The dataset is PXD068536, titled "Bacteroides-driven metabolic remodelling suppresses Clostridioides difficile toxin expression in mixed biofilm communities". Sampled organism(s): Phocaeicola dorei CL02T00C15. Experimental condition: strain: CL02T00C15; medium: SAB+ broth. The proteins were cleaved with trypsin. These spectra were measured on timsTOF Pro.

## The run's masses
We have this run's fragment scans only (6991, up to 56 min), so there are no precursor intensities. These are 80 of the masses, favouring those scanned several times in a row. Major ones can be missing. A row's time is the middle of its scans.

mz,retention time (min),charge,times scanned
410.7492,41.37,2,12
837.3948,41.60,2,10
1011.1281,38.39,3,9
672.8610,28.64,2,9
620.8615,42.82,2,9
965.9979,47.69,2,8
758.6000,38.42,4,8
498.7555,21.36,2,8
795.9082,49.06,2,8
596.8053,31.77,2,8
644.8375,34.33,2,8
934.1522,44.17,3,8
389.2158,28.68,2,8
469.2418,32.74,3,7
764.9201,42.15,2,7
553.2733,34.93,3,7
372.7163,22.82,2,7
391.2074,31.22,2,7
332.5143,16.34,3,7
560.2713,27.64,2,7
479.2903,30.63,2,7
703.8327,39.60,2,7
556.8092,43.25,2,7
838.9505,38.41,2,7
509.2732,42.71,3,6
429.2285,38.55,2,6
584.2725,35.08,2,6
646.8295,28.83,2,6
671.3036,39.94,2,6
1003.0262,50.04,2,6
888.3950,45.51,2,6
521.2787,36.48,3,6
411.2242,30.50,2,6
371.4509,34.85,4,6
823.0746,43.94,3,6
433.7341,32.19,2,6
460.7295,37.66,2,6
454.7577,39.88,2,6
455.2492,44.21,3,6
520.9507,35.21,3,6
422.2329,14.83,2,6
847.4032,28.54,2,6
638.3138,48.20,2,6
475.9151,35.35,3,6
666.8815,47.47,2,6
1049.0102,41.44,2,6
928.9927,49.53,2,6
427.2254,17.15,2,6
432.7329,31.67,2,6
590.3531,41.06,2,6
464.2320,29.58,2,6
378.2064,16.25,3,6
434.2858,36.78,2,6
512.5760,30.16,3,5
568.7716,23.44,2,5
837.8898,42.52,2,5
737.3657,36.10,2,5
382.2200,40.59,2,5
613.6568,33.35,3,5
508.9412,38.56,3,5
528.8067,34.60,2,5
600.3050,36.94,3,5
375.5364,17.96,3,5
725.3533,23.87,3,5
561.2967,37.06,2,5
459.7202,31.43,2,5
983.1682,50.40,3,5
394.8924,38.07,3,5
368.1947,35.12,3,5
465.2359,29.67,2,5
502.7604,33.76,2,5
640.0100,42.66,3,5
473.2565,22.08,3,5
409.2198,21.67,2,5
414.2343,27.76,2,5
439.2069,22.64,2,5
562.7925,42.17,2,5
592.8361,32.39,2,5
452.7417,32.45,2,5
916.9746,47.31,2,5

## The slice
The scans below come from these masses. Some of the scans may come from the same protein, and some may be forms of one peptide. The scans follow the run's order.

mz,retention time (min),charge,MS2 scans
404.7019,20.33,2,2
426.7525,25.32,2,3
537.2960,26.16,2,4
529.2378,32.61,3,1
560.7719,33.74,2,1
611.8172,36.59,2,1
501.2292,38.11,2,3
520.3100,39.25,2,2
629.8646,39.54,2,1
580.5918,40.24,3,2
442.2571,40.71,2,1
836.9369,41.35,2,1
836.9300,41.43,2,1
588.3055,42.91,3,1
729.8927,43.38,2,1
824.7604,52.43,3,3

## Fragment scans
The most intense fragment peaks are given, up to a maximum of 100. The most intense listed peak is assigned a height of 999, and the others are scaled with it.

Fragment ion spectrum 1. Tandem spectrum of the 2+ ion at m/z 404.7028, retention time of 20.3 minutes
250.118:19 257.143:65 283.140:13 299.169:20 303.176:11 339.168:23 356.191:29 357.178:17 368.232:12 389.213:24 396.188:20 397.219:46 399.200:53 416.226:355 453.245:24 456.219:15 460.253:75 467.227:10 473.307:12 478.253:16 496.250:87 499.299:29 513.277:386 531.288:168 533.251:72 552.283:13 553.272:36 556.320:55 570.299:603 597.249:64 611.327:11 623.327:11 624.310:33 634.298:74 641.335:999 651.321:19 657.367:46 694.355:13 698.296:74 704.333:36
Assigned peaks: a2 (250.12), y5-H2O^2+ (257.14), y6-NH3^2+ (339.17), AAVD internal (357.18), y3 (389.21), parent-NH3^2+ (396.19), y4 (460.25), y5-H2O (513.28), y5 (531.29), y6 (694.36)
Top candidate: NYAAVDR
Match probability: 0.99
Protein: Pyruvate:ferredoxin (Flavodoxin) oxidoreductase (nifJ, A0A4R4GGS2)

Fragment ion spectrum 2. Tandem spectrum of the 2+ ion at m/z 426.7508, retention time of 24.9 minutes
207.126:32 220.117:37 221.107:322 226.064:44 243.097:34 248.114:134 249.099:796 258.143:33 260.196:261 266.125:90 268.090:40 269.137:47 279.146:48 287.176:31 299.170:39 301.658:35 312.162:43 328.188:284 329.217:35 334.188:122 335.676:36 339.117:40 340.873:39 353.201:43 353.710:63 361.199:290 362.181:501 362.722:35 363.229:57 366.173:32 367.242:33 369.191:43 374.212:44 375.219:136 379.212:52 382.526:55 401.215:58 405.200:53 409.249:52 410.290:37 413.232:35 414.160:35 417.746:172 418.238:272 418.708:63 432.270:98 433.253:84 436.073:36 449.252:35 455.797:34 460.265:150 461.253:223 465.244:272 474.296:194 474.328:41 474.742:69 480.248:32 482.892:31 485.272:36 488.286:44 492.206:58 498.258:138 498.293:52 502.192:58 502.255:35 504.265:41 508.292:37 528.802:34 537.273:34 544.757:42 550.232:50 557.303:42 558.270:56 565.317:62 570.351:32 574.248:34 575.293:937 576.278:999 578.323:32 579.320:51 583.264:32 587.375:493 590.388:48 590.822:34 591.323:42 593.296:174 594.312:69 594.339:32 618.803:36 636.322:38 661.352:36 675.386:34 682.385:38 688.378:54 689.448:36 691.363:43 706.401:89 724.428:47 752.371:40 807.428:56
Assigned peaks: b2-H2O (248.11), b2-NH3 (249.10), y2 (260.20), b2 (266.13), LVD internal (328.19), y6-H2O^2+ (353.71), b3-H2O (361.20), b3-NH3 (362.18), y6^2+ (362.72), y3 (375.22), b3 (379.21), parent-H2O^2+ (417.75), parent-NH3^2+ (418.24), b4-H2O (460.27), b4-NH3 (461.25), HLVD internal (465.24), y4 (474.30), y5-NH3 (570.35), b5-H2O (575.29), b5-NH3 (576.28), y5 (587.38), b5 (593.30), b6-H2O (688.38), b6 (706.40), y6 (724.43)
Top candidate: QHLVDIK
Match probability: 0.99
Protein: Pyruvate:ferredoxin (Flavodoxin) oxidoreductase (nifJ, A0A4R4GGS2)

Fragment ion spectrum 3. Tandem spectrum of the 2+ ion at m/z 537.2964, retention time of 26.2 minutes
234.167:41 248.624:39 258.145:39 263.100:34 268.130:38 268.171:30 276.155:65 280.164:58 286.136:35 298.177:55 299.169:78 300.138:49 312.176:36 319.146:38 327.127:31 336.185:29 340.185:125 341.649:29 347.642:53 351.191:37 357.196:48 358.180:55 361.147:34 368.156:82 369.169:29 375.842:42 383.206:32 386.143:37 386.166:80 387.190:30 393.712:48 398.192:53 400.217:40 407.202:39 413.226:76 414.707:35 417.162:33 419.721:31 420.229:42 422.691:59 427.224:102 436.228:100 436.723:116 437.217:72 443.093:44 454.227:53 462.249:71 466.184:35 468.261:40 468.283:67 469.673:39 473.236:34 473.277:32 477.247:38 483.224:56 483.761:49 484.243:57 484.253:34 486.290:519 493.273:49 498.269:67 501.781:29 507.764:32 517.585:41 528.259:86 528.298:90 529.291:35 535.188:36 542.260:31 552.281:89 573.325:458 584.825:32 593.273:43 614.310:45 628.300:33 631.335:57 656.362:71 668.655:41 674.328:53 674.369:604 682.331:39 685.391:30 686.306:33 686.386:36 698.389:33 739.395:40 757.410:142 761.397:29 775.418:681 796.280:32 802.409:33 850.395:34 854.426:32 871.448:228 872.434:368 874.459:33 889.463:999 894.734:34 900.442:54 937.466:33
Assigned peaks: y2-H2O (258.15), y2 (276.16), SPI-H2O internal (280.16), SPI internal (298.18), b3 (299.17), PIE internal (340.19), TTSP internal (387.19), b4 (400.22), y8-H2O^2+ (436.23), y8-NH3^2+ (436.72), y4-H2O (468.28), b5-NH3 (484.24), y4 (486.29), y9^2+ (501.78), parent-H2O^2+ (528.30), y5 (573.33), y6-H2O (656.36), y6 (674.37), y7-H2O (757.41), y7 (775.42), y8-H2O (871.45), y8-NH3 (872.43), y8 (889.46)
Top candidate: AINTTSPIEK
Match probability: 0.99
Protein: DUF4831 domain-containing protein (CE91St7_19510, A0A076ISK2)

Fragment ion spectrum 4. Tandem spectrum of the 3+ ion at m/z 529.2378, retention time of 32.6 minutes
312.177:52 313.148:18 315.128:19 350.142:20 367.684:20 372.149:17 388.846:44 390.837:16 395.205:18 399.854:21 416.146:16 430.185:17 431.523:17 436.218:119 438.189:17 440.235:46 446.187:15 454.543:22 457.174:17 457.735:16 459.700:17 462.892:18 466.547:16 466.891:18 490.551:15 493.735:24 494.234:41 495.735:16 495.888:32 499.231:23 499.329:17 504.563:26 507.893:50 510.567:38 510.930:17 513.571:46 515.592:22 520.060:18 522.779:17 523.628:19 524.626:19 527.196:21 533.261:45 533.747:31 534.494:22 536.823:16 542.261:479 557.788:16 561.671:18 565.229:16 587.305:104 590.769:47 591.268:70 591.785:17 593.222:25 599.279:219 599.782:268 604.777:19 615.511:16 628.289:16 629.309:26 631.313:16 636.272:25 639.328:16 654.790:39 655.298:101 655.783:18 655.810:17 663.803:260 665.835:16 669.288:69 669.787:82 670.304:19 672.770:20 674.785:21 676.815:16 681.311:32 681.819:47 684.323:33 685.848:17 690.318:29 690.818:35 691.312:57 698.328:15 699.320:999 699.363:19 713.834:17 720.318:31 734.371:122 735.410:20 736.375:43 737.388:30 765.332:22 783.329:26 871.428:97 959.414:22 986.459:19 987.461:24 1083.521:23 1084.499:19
Assigned peaks: y2 (312.18), AEN internal (315.13), y5^2+ (367.68), y6^2+ (436.22), y3 (440.24), y11^3+ (466.55), y7^2+ (493.74), y8-H2O^2+ (533.26), y8-NH3^2+ (533.75), y8^2+ (542.26), b10-NH3^2+ (565.23), y4 (587.31), y9-NH3^2+ (590.77), y9^2+ (599.28), y9^2+ isotope (599.78), y10-H2O^2+ (654.79), y10-NH3^2+ (655.30), y10^2+ (663.80), y11-H2O^2+ (690.32), y11-H2O^2+ isotope (690.82), y11^2+ (699.32), y5 (734.37), y6 (871.43), y7 (986.46), y8 (1083.52)
Top candidate: GMAENPDHFFQHR
Match probability: 0.99
Protein: Pyruvate:ferredoxin (Flavodoxin) oxidoreductase (nifJ, A0A4R4GGS2)

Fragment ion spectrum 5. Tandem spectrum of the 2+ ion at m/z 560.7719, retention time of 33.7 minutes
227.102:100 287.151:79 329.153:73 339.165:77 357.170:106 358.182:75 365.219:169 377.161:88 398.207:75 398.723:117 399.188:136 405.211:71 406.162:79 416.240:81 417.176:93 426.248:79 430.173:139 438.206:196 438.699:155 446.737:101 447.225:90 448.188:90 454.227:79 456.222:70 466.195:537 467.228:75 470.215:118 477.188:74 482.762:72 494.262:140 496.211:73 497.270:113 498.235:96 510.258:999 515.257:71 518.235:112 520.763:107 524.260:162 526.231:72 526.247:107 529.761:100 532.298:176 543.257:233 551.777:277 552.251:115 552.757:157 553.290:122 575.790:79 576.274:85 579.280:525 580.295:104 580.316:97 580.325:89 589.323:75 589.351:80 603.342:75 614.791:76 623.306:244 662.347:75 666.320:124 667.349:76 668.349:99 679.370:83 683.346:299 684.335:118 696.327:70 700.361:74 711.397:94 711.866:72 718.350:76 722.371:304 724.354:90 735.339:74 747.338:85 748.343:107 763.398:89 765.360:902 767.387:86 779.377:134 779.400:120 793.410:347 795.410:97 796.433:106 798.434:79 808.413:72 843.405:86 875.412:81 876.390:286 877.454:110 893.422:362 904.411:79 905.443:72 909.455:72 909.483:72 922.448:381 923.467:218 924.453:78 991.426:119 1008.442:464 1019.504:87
Assigned peaks: y3 (365.22), b4 (399.19), EEF internal (406.16), y4 (494.26), y9^2+ (510.26), PEAVE internal (526.25), parent-H2O^2+ (551.78), y5 (623.31), y6 (722.37), y7 (793.41), y8 (922.45), y9 (1019.50)
Top candidate: TPEAVEEFAK
Match probability: 0.90
Protein: N5-carboxyaminoimidazole ribonucleotide mutase (purE, A0A5C6KWC4)

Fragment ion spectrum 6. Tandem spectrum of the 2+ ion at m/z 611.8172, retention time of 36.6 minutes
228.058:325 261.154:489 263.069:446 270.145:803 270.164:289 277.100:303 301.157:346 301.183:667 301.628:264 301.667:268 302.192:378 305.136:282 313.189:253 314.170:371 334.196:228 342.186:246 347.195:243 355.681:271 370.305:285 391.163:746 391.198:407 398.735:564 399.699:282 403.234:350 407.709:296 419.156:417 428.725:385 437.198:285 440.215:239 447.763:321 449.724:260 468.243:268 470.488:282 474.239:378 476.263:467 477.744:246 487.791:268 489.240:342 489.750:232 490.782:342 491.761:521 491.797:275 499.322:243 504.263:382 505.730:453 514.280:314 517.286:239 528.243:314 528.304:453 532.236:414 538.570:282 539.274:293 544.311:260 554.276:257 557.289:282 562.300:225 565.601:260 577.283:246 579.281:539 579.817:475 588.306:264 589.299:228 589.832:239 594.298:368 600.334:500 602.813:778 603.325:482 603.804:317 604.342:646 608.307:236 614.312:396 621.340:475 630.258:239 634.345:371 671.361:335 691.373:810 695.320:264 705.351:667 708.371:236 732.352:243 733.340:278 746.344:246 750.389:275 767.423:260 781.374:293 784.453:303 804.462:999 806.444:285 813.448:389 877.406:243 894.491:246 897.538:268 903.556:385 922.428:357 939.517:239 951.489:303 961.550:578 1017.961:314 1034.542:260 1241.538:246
Assigned peaks: b2 (263.07), y3 (301.18), a4 (391.16), b4 (419.16), b5-CH4SO (468.24), y5 (528.30), b5 (532.24), parent-H2O^2+ (602.81), y6 (691.37), b6 (695.32), y7 (804.46), b8 (922.43)
Top candidate: M[Oxidation]DGVIYNIPGK
Match probability: 0.90
Protein: DUF4831 domain-containing protein (CE91St7_19510, A0A076ISK2)

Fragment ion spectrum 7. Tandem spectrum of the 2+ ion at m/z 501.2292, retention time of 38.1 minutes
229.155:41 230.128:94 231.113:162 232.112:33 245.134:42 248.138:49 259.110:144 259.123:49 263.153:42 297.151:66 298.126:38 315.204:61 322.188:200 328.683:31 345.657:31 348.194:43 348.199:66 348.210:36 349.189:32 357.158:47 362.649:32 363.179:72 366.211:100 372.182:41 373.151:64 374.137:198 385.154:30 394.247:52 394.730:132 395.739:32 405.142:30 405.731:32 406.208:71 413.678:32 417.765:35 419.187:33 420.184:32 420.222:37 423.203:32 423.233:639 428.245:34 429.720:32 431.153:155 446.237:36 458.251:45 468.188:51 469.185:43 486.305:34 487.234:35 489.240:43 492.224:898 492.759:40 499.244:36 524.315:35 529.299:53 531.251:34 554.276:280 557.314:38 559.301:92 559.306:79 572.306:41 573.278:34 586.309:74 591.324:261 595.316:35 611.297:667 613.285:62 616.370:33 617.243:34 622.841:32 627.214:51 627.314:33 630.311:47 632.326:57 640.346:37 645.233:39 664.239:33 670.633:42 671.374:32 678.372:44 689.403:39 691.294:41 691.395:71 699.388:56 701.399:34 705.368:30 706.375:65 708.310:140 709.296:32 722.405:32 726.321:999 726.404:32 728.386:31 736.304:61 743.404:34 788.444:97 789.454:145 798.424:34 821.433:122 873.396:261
Assigned peaks: a2 (248.14), b2-NH3 (259.11), y5-H2O^2+ (297.15), y2 (322.19), b3-H2O (373.15), b3-NH3 (374.14), DGMT internal (405.14), y3-NH3 (406.21), y3 (423.23), b4-NH3 (431.15), parent-H2O^2+ (492.22), y4 (554.28), y5 (611.30), y6-H2O (708.31), y6-NH3 (709.30), y6 (726.32), y7 (873.40)
Top candidate: QFDGMTFR
Match probability: 0.99
Protein: Pyruvate:ferredoxin (Flavodoxin) oxidoreductase (nifJ, A0A4R4GGS2)

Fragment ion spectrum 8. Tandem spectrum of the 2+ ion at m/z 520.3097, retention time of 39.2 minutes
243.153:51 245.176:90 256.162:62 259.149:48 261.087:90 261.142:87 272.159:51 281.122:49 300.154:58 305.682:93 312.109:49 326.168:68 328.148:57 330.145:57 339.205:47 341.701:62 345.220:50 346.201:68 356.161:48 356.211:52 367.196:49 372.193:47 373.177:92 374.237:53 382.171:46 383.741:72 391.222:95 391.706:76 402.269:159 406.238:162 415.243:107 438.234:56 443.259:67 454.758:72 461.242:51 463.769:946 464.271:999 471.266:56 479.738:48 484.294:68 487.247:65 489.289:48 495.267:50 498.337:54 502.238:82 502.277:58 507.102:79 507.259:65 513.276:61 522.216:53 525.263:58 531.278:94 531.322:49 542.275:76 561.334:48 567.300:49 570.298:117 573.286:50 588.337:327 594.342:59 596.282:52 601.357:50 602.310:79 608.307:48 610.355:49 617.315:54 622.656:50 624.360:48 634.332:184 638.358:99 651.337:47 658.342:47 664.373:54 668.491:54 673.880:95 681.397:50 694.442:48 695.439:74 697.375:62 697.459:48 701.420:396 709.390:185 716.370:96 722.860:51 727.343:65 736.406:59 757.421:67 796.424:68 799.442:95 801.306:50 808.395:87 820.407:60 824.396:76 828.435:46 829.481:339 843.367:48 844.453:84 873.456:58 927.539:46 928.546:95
Assigned peaks: y3-NH3 (272.16), LGE internal (300.15), b3 (339.21), y4 (402.27), y8-H2O^2+ (406.24), y8^2+ (415.24), y9-H2O^2+ (454.76), y9^2+ (463.77), y9^2+ isotope (464.27), y5 (531.32), y6 (588.34), a6 (610.36), b6 (638.36), y7 (701.42), y8 (829.48)
Top candidate: LPQLGEIAAK
Match probability: 0.99
Protein: 3,4-dihydroxy-2-butanone 4-phosphate synthase (ribB, A0A5C6LG96)

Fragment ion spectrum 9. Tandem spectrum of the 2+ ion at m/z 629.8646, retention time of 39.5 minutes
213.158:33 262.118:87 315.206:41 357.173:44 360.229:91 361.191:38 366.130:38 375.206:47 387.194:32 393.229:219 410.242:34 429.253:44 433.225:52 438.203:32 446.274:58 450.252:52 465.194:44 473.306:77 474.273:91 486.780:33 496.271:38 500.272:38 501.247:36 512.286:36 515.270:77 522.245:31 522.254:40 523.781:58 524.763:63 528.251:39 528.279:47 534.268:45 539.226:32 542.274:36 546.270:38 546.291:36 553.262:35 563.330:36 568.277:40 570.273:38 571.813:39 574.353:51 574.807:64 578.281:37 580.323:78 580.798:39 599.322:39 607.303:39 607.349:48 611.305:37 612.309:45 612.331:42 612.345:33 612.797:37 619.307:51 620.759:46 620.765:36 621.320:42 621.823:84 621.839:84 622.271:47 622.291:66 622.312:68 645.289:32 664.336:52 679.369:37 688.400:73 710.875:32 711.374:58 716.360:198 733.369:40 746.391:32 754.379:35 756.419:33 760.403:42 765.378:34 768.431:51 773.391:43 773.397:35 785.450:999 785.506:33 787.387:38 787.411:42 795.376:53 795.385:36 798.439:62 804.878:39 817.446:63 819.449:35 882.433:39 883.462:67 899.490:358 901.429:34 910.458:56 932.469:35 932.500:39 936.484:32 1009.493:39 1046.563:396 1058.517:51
Assigned peaks: b2 (213.16), FN internal (262.12), b3 (360.23), y8^2+ (393.23), a4 (446.27), y9^2+ (450.25), y5 (473.31), b4 (474.27), y10-NH3^2+ (515.27), y10^2+ (523.78), y11-NH3^2+ (571.81), y6 (574.35), y11^2+ (580.32), y7 (688.40), y8-NH3 (768.43), y8 (785.45), b9-H2O (882.43), y9 (899.49), y10 (1046.56)
Top candidate: VIFNPNTGGIVK
Match probability: 0.99
Protein: DUF4831 domain-containing protein (CE91St7_19510, A0A076ISK2)

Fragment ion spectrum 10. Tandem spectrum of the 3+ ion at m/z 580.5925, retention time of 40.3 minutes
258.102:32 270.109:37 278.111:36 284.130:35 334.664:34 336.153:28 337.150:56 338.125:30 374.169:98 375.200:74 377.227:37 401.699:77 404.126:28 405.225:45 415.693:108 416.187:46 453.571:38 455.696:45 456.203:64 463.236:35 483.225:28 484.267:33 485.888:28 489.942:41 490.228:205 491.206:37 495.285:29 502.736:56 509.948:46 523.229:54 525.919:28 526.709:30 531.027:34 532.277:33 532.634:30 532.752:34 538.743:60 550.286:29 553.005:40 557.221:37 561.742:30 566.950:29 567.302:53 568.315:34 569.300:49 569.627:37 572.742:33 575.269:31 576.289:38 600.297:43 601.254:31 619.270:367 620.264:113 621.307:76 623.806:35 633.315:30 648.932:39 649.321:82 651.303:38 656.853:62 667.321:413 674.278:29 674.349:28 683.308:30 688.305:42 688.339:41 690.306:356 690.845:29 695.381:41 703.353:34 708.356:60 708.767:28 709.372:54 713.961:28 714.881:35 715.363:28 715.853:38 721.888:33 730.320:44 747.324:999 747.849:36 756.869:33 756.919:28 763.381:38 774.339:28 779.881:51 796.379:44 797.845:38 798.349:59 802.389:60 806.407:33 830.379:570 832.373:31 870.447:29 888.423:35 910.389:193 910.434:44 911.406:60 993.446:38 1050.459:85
Assigned peaks: y7^2+ (374.17), y3 (375.20), a4 (377.23), b4 (405.23), b7^2+ (415.69), y8^2+ (455.70), y4 (490.23), y5-H2O (601.25), y5 (619.27), b6-H2O (649.32), b6 (667.32), b12-H2O^2+ (674.28), y6 (690.31), y7 (747.32), b14-H2O^2+ (774.34), a7 (802.39), b7 (830.38), y8 (910.39), b8 (993.45), b9 (1050.46)
Top candidate: PHGLFDYYGAEDAER
Match probability: 0.99
Protein: Pyruvate:ferredoxin (Flavodoxin) oxidoreductase (nifJ, A0A4R4GGS2)

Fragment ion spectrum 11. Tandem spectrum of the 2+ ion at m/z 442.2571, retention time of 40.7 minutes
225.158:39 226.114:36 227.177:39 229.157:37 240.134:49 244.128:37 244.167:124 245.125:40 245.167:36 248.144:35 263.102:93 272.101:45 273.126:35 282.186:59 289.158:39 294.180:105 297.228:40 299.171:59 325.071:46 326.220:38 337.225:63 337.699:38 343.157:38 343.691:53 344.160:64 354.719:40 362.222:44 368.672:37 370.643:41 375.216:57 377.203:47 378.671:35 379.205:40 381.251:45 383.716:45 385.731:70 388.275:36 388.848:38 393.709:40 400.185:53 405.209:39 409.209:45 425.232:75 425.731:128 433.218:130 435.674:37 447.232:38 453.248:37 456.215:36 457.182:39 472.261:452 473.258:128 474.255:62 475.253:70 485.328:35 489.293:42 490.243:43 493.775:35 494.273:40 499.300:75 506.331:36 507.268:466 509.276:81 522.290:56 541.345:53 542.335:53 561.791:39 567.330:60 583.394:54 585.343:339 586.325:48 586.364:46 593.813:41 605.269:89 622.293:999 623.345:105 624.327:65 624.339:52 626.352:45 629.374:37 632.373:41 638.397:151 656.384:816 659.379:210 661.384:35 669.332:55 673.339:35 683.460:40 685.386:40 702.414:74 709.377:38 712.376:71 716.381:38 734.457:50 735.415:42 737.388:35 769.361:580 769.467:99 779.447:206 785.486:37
Assigned peaks: y2 (244.17), b3 (299.17), y4 (472.26), y5 (585.34), y6 (656.38), b7 (737.39), y7 (769.47)
Top candidate: NLALPMPK
Match probability: 0.99
Protein: Pyruvate:ferredoxin (Flavodoxin) oxidoreductase (nifJ, A0A4R4GGS2)

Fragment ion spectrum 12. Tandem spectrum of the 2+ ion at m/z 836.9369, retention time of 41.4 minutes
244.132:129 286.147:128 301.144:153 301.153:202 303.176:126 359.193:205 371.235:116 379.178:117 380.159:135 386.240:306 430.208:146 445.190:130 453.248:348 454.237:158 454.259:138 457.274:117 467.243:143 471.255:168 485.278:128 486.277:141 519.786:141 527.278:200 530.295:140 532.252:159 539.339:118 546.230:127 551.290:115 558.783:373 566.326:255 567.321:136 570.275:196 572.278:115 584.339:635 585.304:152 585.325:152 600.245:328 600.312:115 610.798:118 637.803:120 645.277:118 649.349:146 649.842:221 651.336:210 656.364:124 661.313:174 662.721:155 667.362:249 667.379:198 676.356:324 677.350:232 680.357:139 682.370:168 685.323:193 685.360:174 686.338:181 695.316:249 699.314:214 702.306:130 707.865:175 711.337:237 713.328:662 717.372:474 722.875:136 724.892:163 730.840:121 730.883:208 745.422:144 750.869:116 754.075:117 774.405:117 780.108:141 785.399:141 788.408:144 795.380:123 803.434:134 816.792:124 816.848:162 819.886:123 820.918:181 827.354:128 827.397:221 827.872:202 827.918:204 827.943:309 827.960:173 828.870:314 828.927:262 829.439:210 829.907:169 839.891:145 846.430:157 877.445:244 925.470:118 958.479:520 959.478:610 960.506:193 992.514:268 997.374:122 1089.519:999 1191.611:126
Assigned peaks: b3 (301.15), b5-H2O (453.25), b5 (471.26), b6-H2O (566.33), b6 (584.34), parent-H2O^2+ (827.92), y8 (877.45), y10 (1089.52)
Top candidate: VNSIGIPDPDNAYAVK
Match probability: 0.45
Other candidates: VNSIGLPDPDNAYAVK 0.45
I/L variants: identical fragment masses.
Protein: DUF4831 domain-containing protein (CE91St7_19510, A0A076ISK2)

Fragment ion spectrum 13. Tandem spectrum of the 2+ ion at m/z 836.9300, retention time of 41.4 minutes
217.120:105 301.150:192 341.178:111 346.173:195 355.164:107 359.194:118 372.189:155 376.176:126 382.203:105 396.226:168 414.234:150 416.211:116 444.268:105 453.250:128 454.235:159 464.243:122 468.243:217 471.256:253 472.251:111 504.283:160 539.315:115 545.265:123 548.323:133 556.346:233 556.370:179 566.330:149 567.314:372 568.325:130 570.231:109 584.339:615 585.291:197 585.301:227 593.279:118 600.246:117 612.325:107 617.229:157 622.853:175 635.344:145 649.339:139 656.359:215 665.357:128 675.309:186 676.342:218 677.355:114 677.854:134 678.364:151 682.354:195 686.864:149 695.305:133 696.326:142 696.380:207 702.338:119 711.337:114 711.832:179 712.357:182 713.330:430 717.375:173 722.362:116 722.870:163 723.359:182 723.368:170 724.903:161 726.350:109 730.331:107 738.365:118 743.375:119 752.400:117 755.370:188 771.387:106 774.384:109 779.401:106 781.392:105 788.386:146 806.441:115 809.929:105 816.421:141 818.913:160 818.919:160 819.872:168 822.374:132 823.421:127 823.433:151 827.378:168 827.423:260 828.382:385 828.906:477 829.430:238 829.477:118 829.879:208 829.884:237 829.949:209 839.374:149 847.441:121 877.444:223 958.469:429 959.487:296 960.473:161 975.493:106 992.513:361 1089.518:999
Assigned peaks: b3 (301.15), NSIG internal (372.19), b4-H2O (396.23), b4 (414.23), b5-H2O (453.25), b5 (471.26), y10^2+ (545.27), a6 (556.35), b6-H2O (566.33), b6-NH3 (567.31), b6 (584.34), y6 (665.36), y13-H2O^2+ (677.85), y13^2+ (686.86), y8 (877.44), y10 (1089.52)
Top candidate: VNSIGIPDPDNAYAVK
Match probability: 0.45
Other candidates: VNSIGLPDPDNAYAVK 0.45
I/L variants: identical fragment masses.
Protein: DUF4831 domain-containing protein (CE91St7_19510, A0A076ISK2)

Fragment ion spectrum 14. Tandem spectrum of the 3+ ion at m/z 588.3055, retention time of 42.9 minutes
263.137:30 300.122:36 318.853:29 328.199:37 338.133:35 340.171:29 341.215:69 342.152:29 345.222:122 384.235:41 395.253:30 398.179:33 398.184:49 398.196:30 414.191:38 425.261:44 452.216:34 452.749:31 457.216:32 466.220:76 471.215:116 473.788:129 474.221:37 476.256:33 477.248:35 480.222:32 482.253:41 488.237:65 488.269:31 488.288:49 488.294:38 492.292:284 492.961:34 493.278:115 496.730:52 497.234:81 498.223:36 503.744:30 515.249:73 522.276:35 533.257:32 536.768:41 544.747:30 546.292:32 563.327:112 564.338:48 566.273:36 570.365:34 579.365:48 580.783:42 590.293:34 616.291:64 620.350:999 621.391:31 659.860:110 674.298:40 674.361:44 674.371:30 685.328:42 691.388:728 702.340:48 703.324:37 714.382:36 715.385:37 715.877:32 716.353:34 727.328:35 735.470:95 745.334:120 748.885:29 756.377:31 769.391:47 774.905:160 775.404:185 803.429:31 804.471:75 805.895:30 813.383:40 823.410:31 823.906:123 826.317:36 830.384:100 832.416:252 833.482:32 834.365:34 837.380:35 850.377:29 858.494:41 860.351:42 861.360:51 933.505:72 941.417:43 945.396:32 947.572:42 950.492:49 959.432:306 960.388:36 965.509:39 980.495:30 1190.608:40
Assigned peaks: y3-NH3 (328.20), y3 (345.22), b8-H2O^2+ (471.22), DTEK internal (474.22), b8^2+ (480.22), TEKE internal (488.24), y4 (492.29), EKEQ internal (515.25), y10-H2O^2+ (522.28), b9^2+ (536.77), y5 (563.33), y6 (620.35), y12^2+ (659.86), y7-NH3 (674.36), y7 (691.39), b6 (702.34), y13-H2O^2+ (715.39), y13-NH3^2+ (715.88), y14^2+ (774.91), y14^2+ isotope (775.40), y8 (804.47), y15-H2O^2+ (823.41), y15-NH3^2+ (823.91), b7 (830.38), y15^2+ (832.42), y9 (933.51), b8-H2O (941.42), b8 (959.43), y11 (1190.61)
Top candidate: VDTEKEQELAGAFGIR
Match probability: 0.99
Protein: Thioredoxin (trxA, A0A5M5ZW57)

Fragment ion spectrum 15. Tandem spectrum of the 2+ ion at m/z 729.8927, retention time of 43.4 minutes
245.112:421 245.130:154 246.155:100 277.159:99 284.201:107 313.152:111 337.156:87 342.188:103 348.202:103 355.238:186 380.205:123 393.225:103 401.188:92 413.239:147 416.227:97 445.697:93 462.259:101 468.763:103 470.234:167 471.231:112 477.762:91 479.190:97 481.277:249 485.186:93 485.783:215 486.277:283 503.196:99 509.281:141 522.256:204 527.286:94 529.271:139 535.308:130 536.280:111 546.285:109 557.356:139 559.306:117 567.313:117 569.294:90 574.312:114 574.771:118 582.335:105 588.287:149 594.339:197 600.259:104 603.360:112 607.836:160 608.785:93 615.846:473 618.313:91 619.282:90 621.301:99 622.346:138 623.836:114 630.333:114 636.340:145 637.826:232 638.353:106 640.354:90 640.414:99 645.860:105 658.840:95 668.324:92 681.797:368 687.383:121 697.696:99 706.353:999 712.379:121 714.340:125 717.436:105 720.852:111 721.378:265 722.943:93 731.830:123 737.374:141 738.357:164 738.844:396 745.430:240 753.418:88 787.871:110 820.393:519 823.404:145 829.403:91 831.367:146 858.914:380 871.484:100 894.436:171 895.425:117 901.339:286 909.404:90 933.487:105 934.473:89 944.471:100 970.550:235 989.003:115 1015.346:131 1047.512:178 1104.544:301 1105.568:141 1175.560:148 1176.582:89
Assigned peaks: y2 (246.16), b3 (284.20), b4 (355.24), y3 (393.23), b6-NH3 (509.28), y11^2+ (588.29), b7-NH3 (622.35), y12^2+ (637.83), y6 (706.35), parent-NH3^2+ (721.38), b8 (753.42), y7 (820.39), y8 (933.49), y9 (1047.51), y10 (1104.54), y11 (1175.56)
Top candidate: ALVAGNLNPSEFAR
Match probability: 0.99
Protein: 3,4-dihydroxy-2-butanone 4-phosphate synthase (ribB, A0A5C6LG96)

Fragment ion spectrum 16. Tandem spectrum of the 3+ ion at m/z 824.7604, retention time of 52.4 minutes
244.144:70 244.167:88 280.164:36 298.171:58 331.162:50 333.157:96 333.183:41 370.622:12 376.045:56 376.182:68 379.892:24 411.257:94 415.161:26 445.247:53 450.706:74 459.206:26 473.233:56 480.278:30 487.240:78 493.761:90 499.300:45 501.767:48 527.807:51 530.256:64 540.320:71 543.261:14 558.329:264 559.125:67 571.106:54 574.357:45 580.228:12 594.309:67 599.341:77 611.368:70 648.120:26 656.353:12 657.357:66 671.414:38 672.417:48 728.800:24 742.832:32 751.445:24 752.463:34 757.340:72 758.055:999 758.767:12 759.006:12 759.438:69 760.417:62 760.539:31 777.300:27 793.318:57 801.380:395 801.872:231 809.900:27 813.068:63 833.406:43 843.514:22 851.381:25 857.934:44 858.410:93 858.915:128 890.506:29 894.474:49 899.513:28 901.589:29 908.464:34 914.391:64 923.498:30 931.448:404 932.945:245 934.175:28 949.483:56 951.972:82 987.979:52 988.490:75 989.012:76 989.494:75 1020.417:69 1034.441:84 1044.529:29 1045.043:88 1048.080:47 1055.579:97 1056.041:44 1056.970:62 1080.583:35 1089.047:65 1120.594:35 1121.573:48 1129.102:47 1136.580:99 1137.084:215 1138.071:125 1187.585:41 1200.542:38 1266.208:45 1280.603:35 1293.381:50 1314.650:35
Assigned peaks: y2 (244.17), b3-H2O (280.16), b3 (298.17), IPSI internal (411.26), b5-H2O (480.28), y10^2+ (530.26), PMEGK internal (543.26), PSILF internal (558.33), y11^2+ (594.31), b6 (611.37), PSILFI internal (671.41), y21^3+ (758.06), y15^2+ (801.38), y8 (833.41), y16^2+ (857.93), y17^2+ (931.45), y18^2+ (987.98), y19^2+ (1044.53), y21^2+ (1136.58), y21^2+ isotope (1137.08), y11 (1187.59)
Top candidate: SIPSILFIPMEGKPEMAQGAMPK
Match probability: 0.99
Protein: Thioredoxin (trxA, A0A5M5ZW57)

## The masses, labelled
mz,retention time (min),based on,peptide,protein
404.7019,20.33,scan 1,NYAAVDR,nifJ
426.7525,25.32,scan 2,QHLVDIK,nifJ
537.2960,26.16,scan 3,AINTTSPIEK,DUF4831 domain-containing protein (A0A076ISK2)
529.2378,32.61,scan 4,GMAENPDHFFQHR,nifJ
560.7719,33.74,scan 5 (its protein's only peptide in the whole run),TPEAVEEFAK,purE (rests on one peptide)
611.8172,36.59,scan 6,M[Oxidation]DGVIYNIPGK,DUF4831 domain-containing protein (A0A076ISK2)
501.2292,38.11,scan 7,QFDGMTFR,nifJ
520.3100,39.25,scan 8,LPQLGEIAAK,ribB
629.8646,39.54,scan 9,VIFNPNTGGIVK,DUF4831 domain-containing protein (A0A076ISK2)
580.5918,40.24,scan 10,PHGLFDYYGAEDAER,nifJ
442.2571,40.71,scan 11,NLALPMPK,nifJ
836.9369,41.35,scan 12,VNSIGIPDPDNAYAVK (I or L uncertain),DUF4831 domain-containing protein (A0A076ISK2)
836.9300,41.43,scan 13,VNSIGIPDPDNAYAVK (I or L uncertain),DUF4831 domain-containing protein (A0A076ISK2)
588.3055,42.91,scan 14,VDTEKEQELAGAFGIR,trxA
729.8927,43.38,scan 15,ALVAGNLNPSEFAR,ribB
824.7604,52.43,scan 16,SIPSILFIPMEGKPEMAQGAMPK,trxA

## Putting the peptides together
- Scans 1, 2, 4, 7, 10 and 11: 6 peptides of Pyruvate:ferredoxin (Flavodoxin) oxidoreductase (nifJ, A0A4R4GGS2). These scans cover residues 219-231, 259-273, 382-389, 602-608, 729-736 and 791-797 of its 1181 residues.
- Scans 3, 6, 9, 12 and 13: 4 peptides of DUF4831 domain-containing protein (CE91St7_19510, A0A076ISK2). These scans cover residues 86-101, 121-130, 283-293 and 334-345 of its 349 residues.
- Scans 8 and 15: 2 peptides of 3,4-dihydroxy-2-butanone 4-phosphate synthase (ribB, A0A5C6LG96). These scans cover residues 110-123 and 175-184 of its 204 residues.
- Scans 14 and 16: 2 peptides of Thioredoxin (trxA, A0A5M5ZW57). These scans cover residues 107-145 of its 159 residues.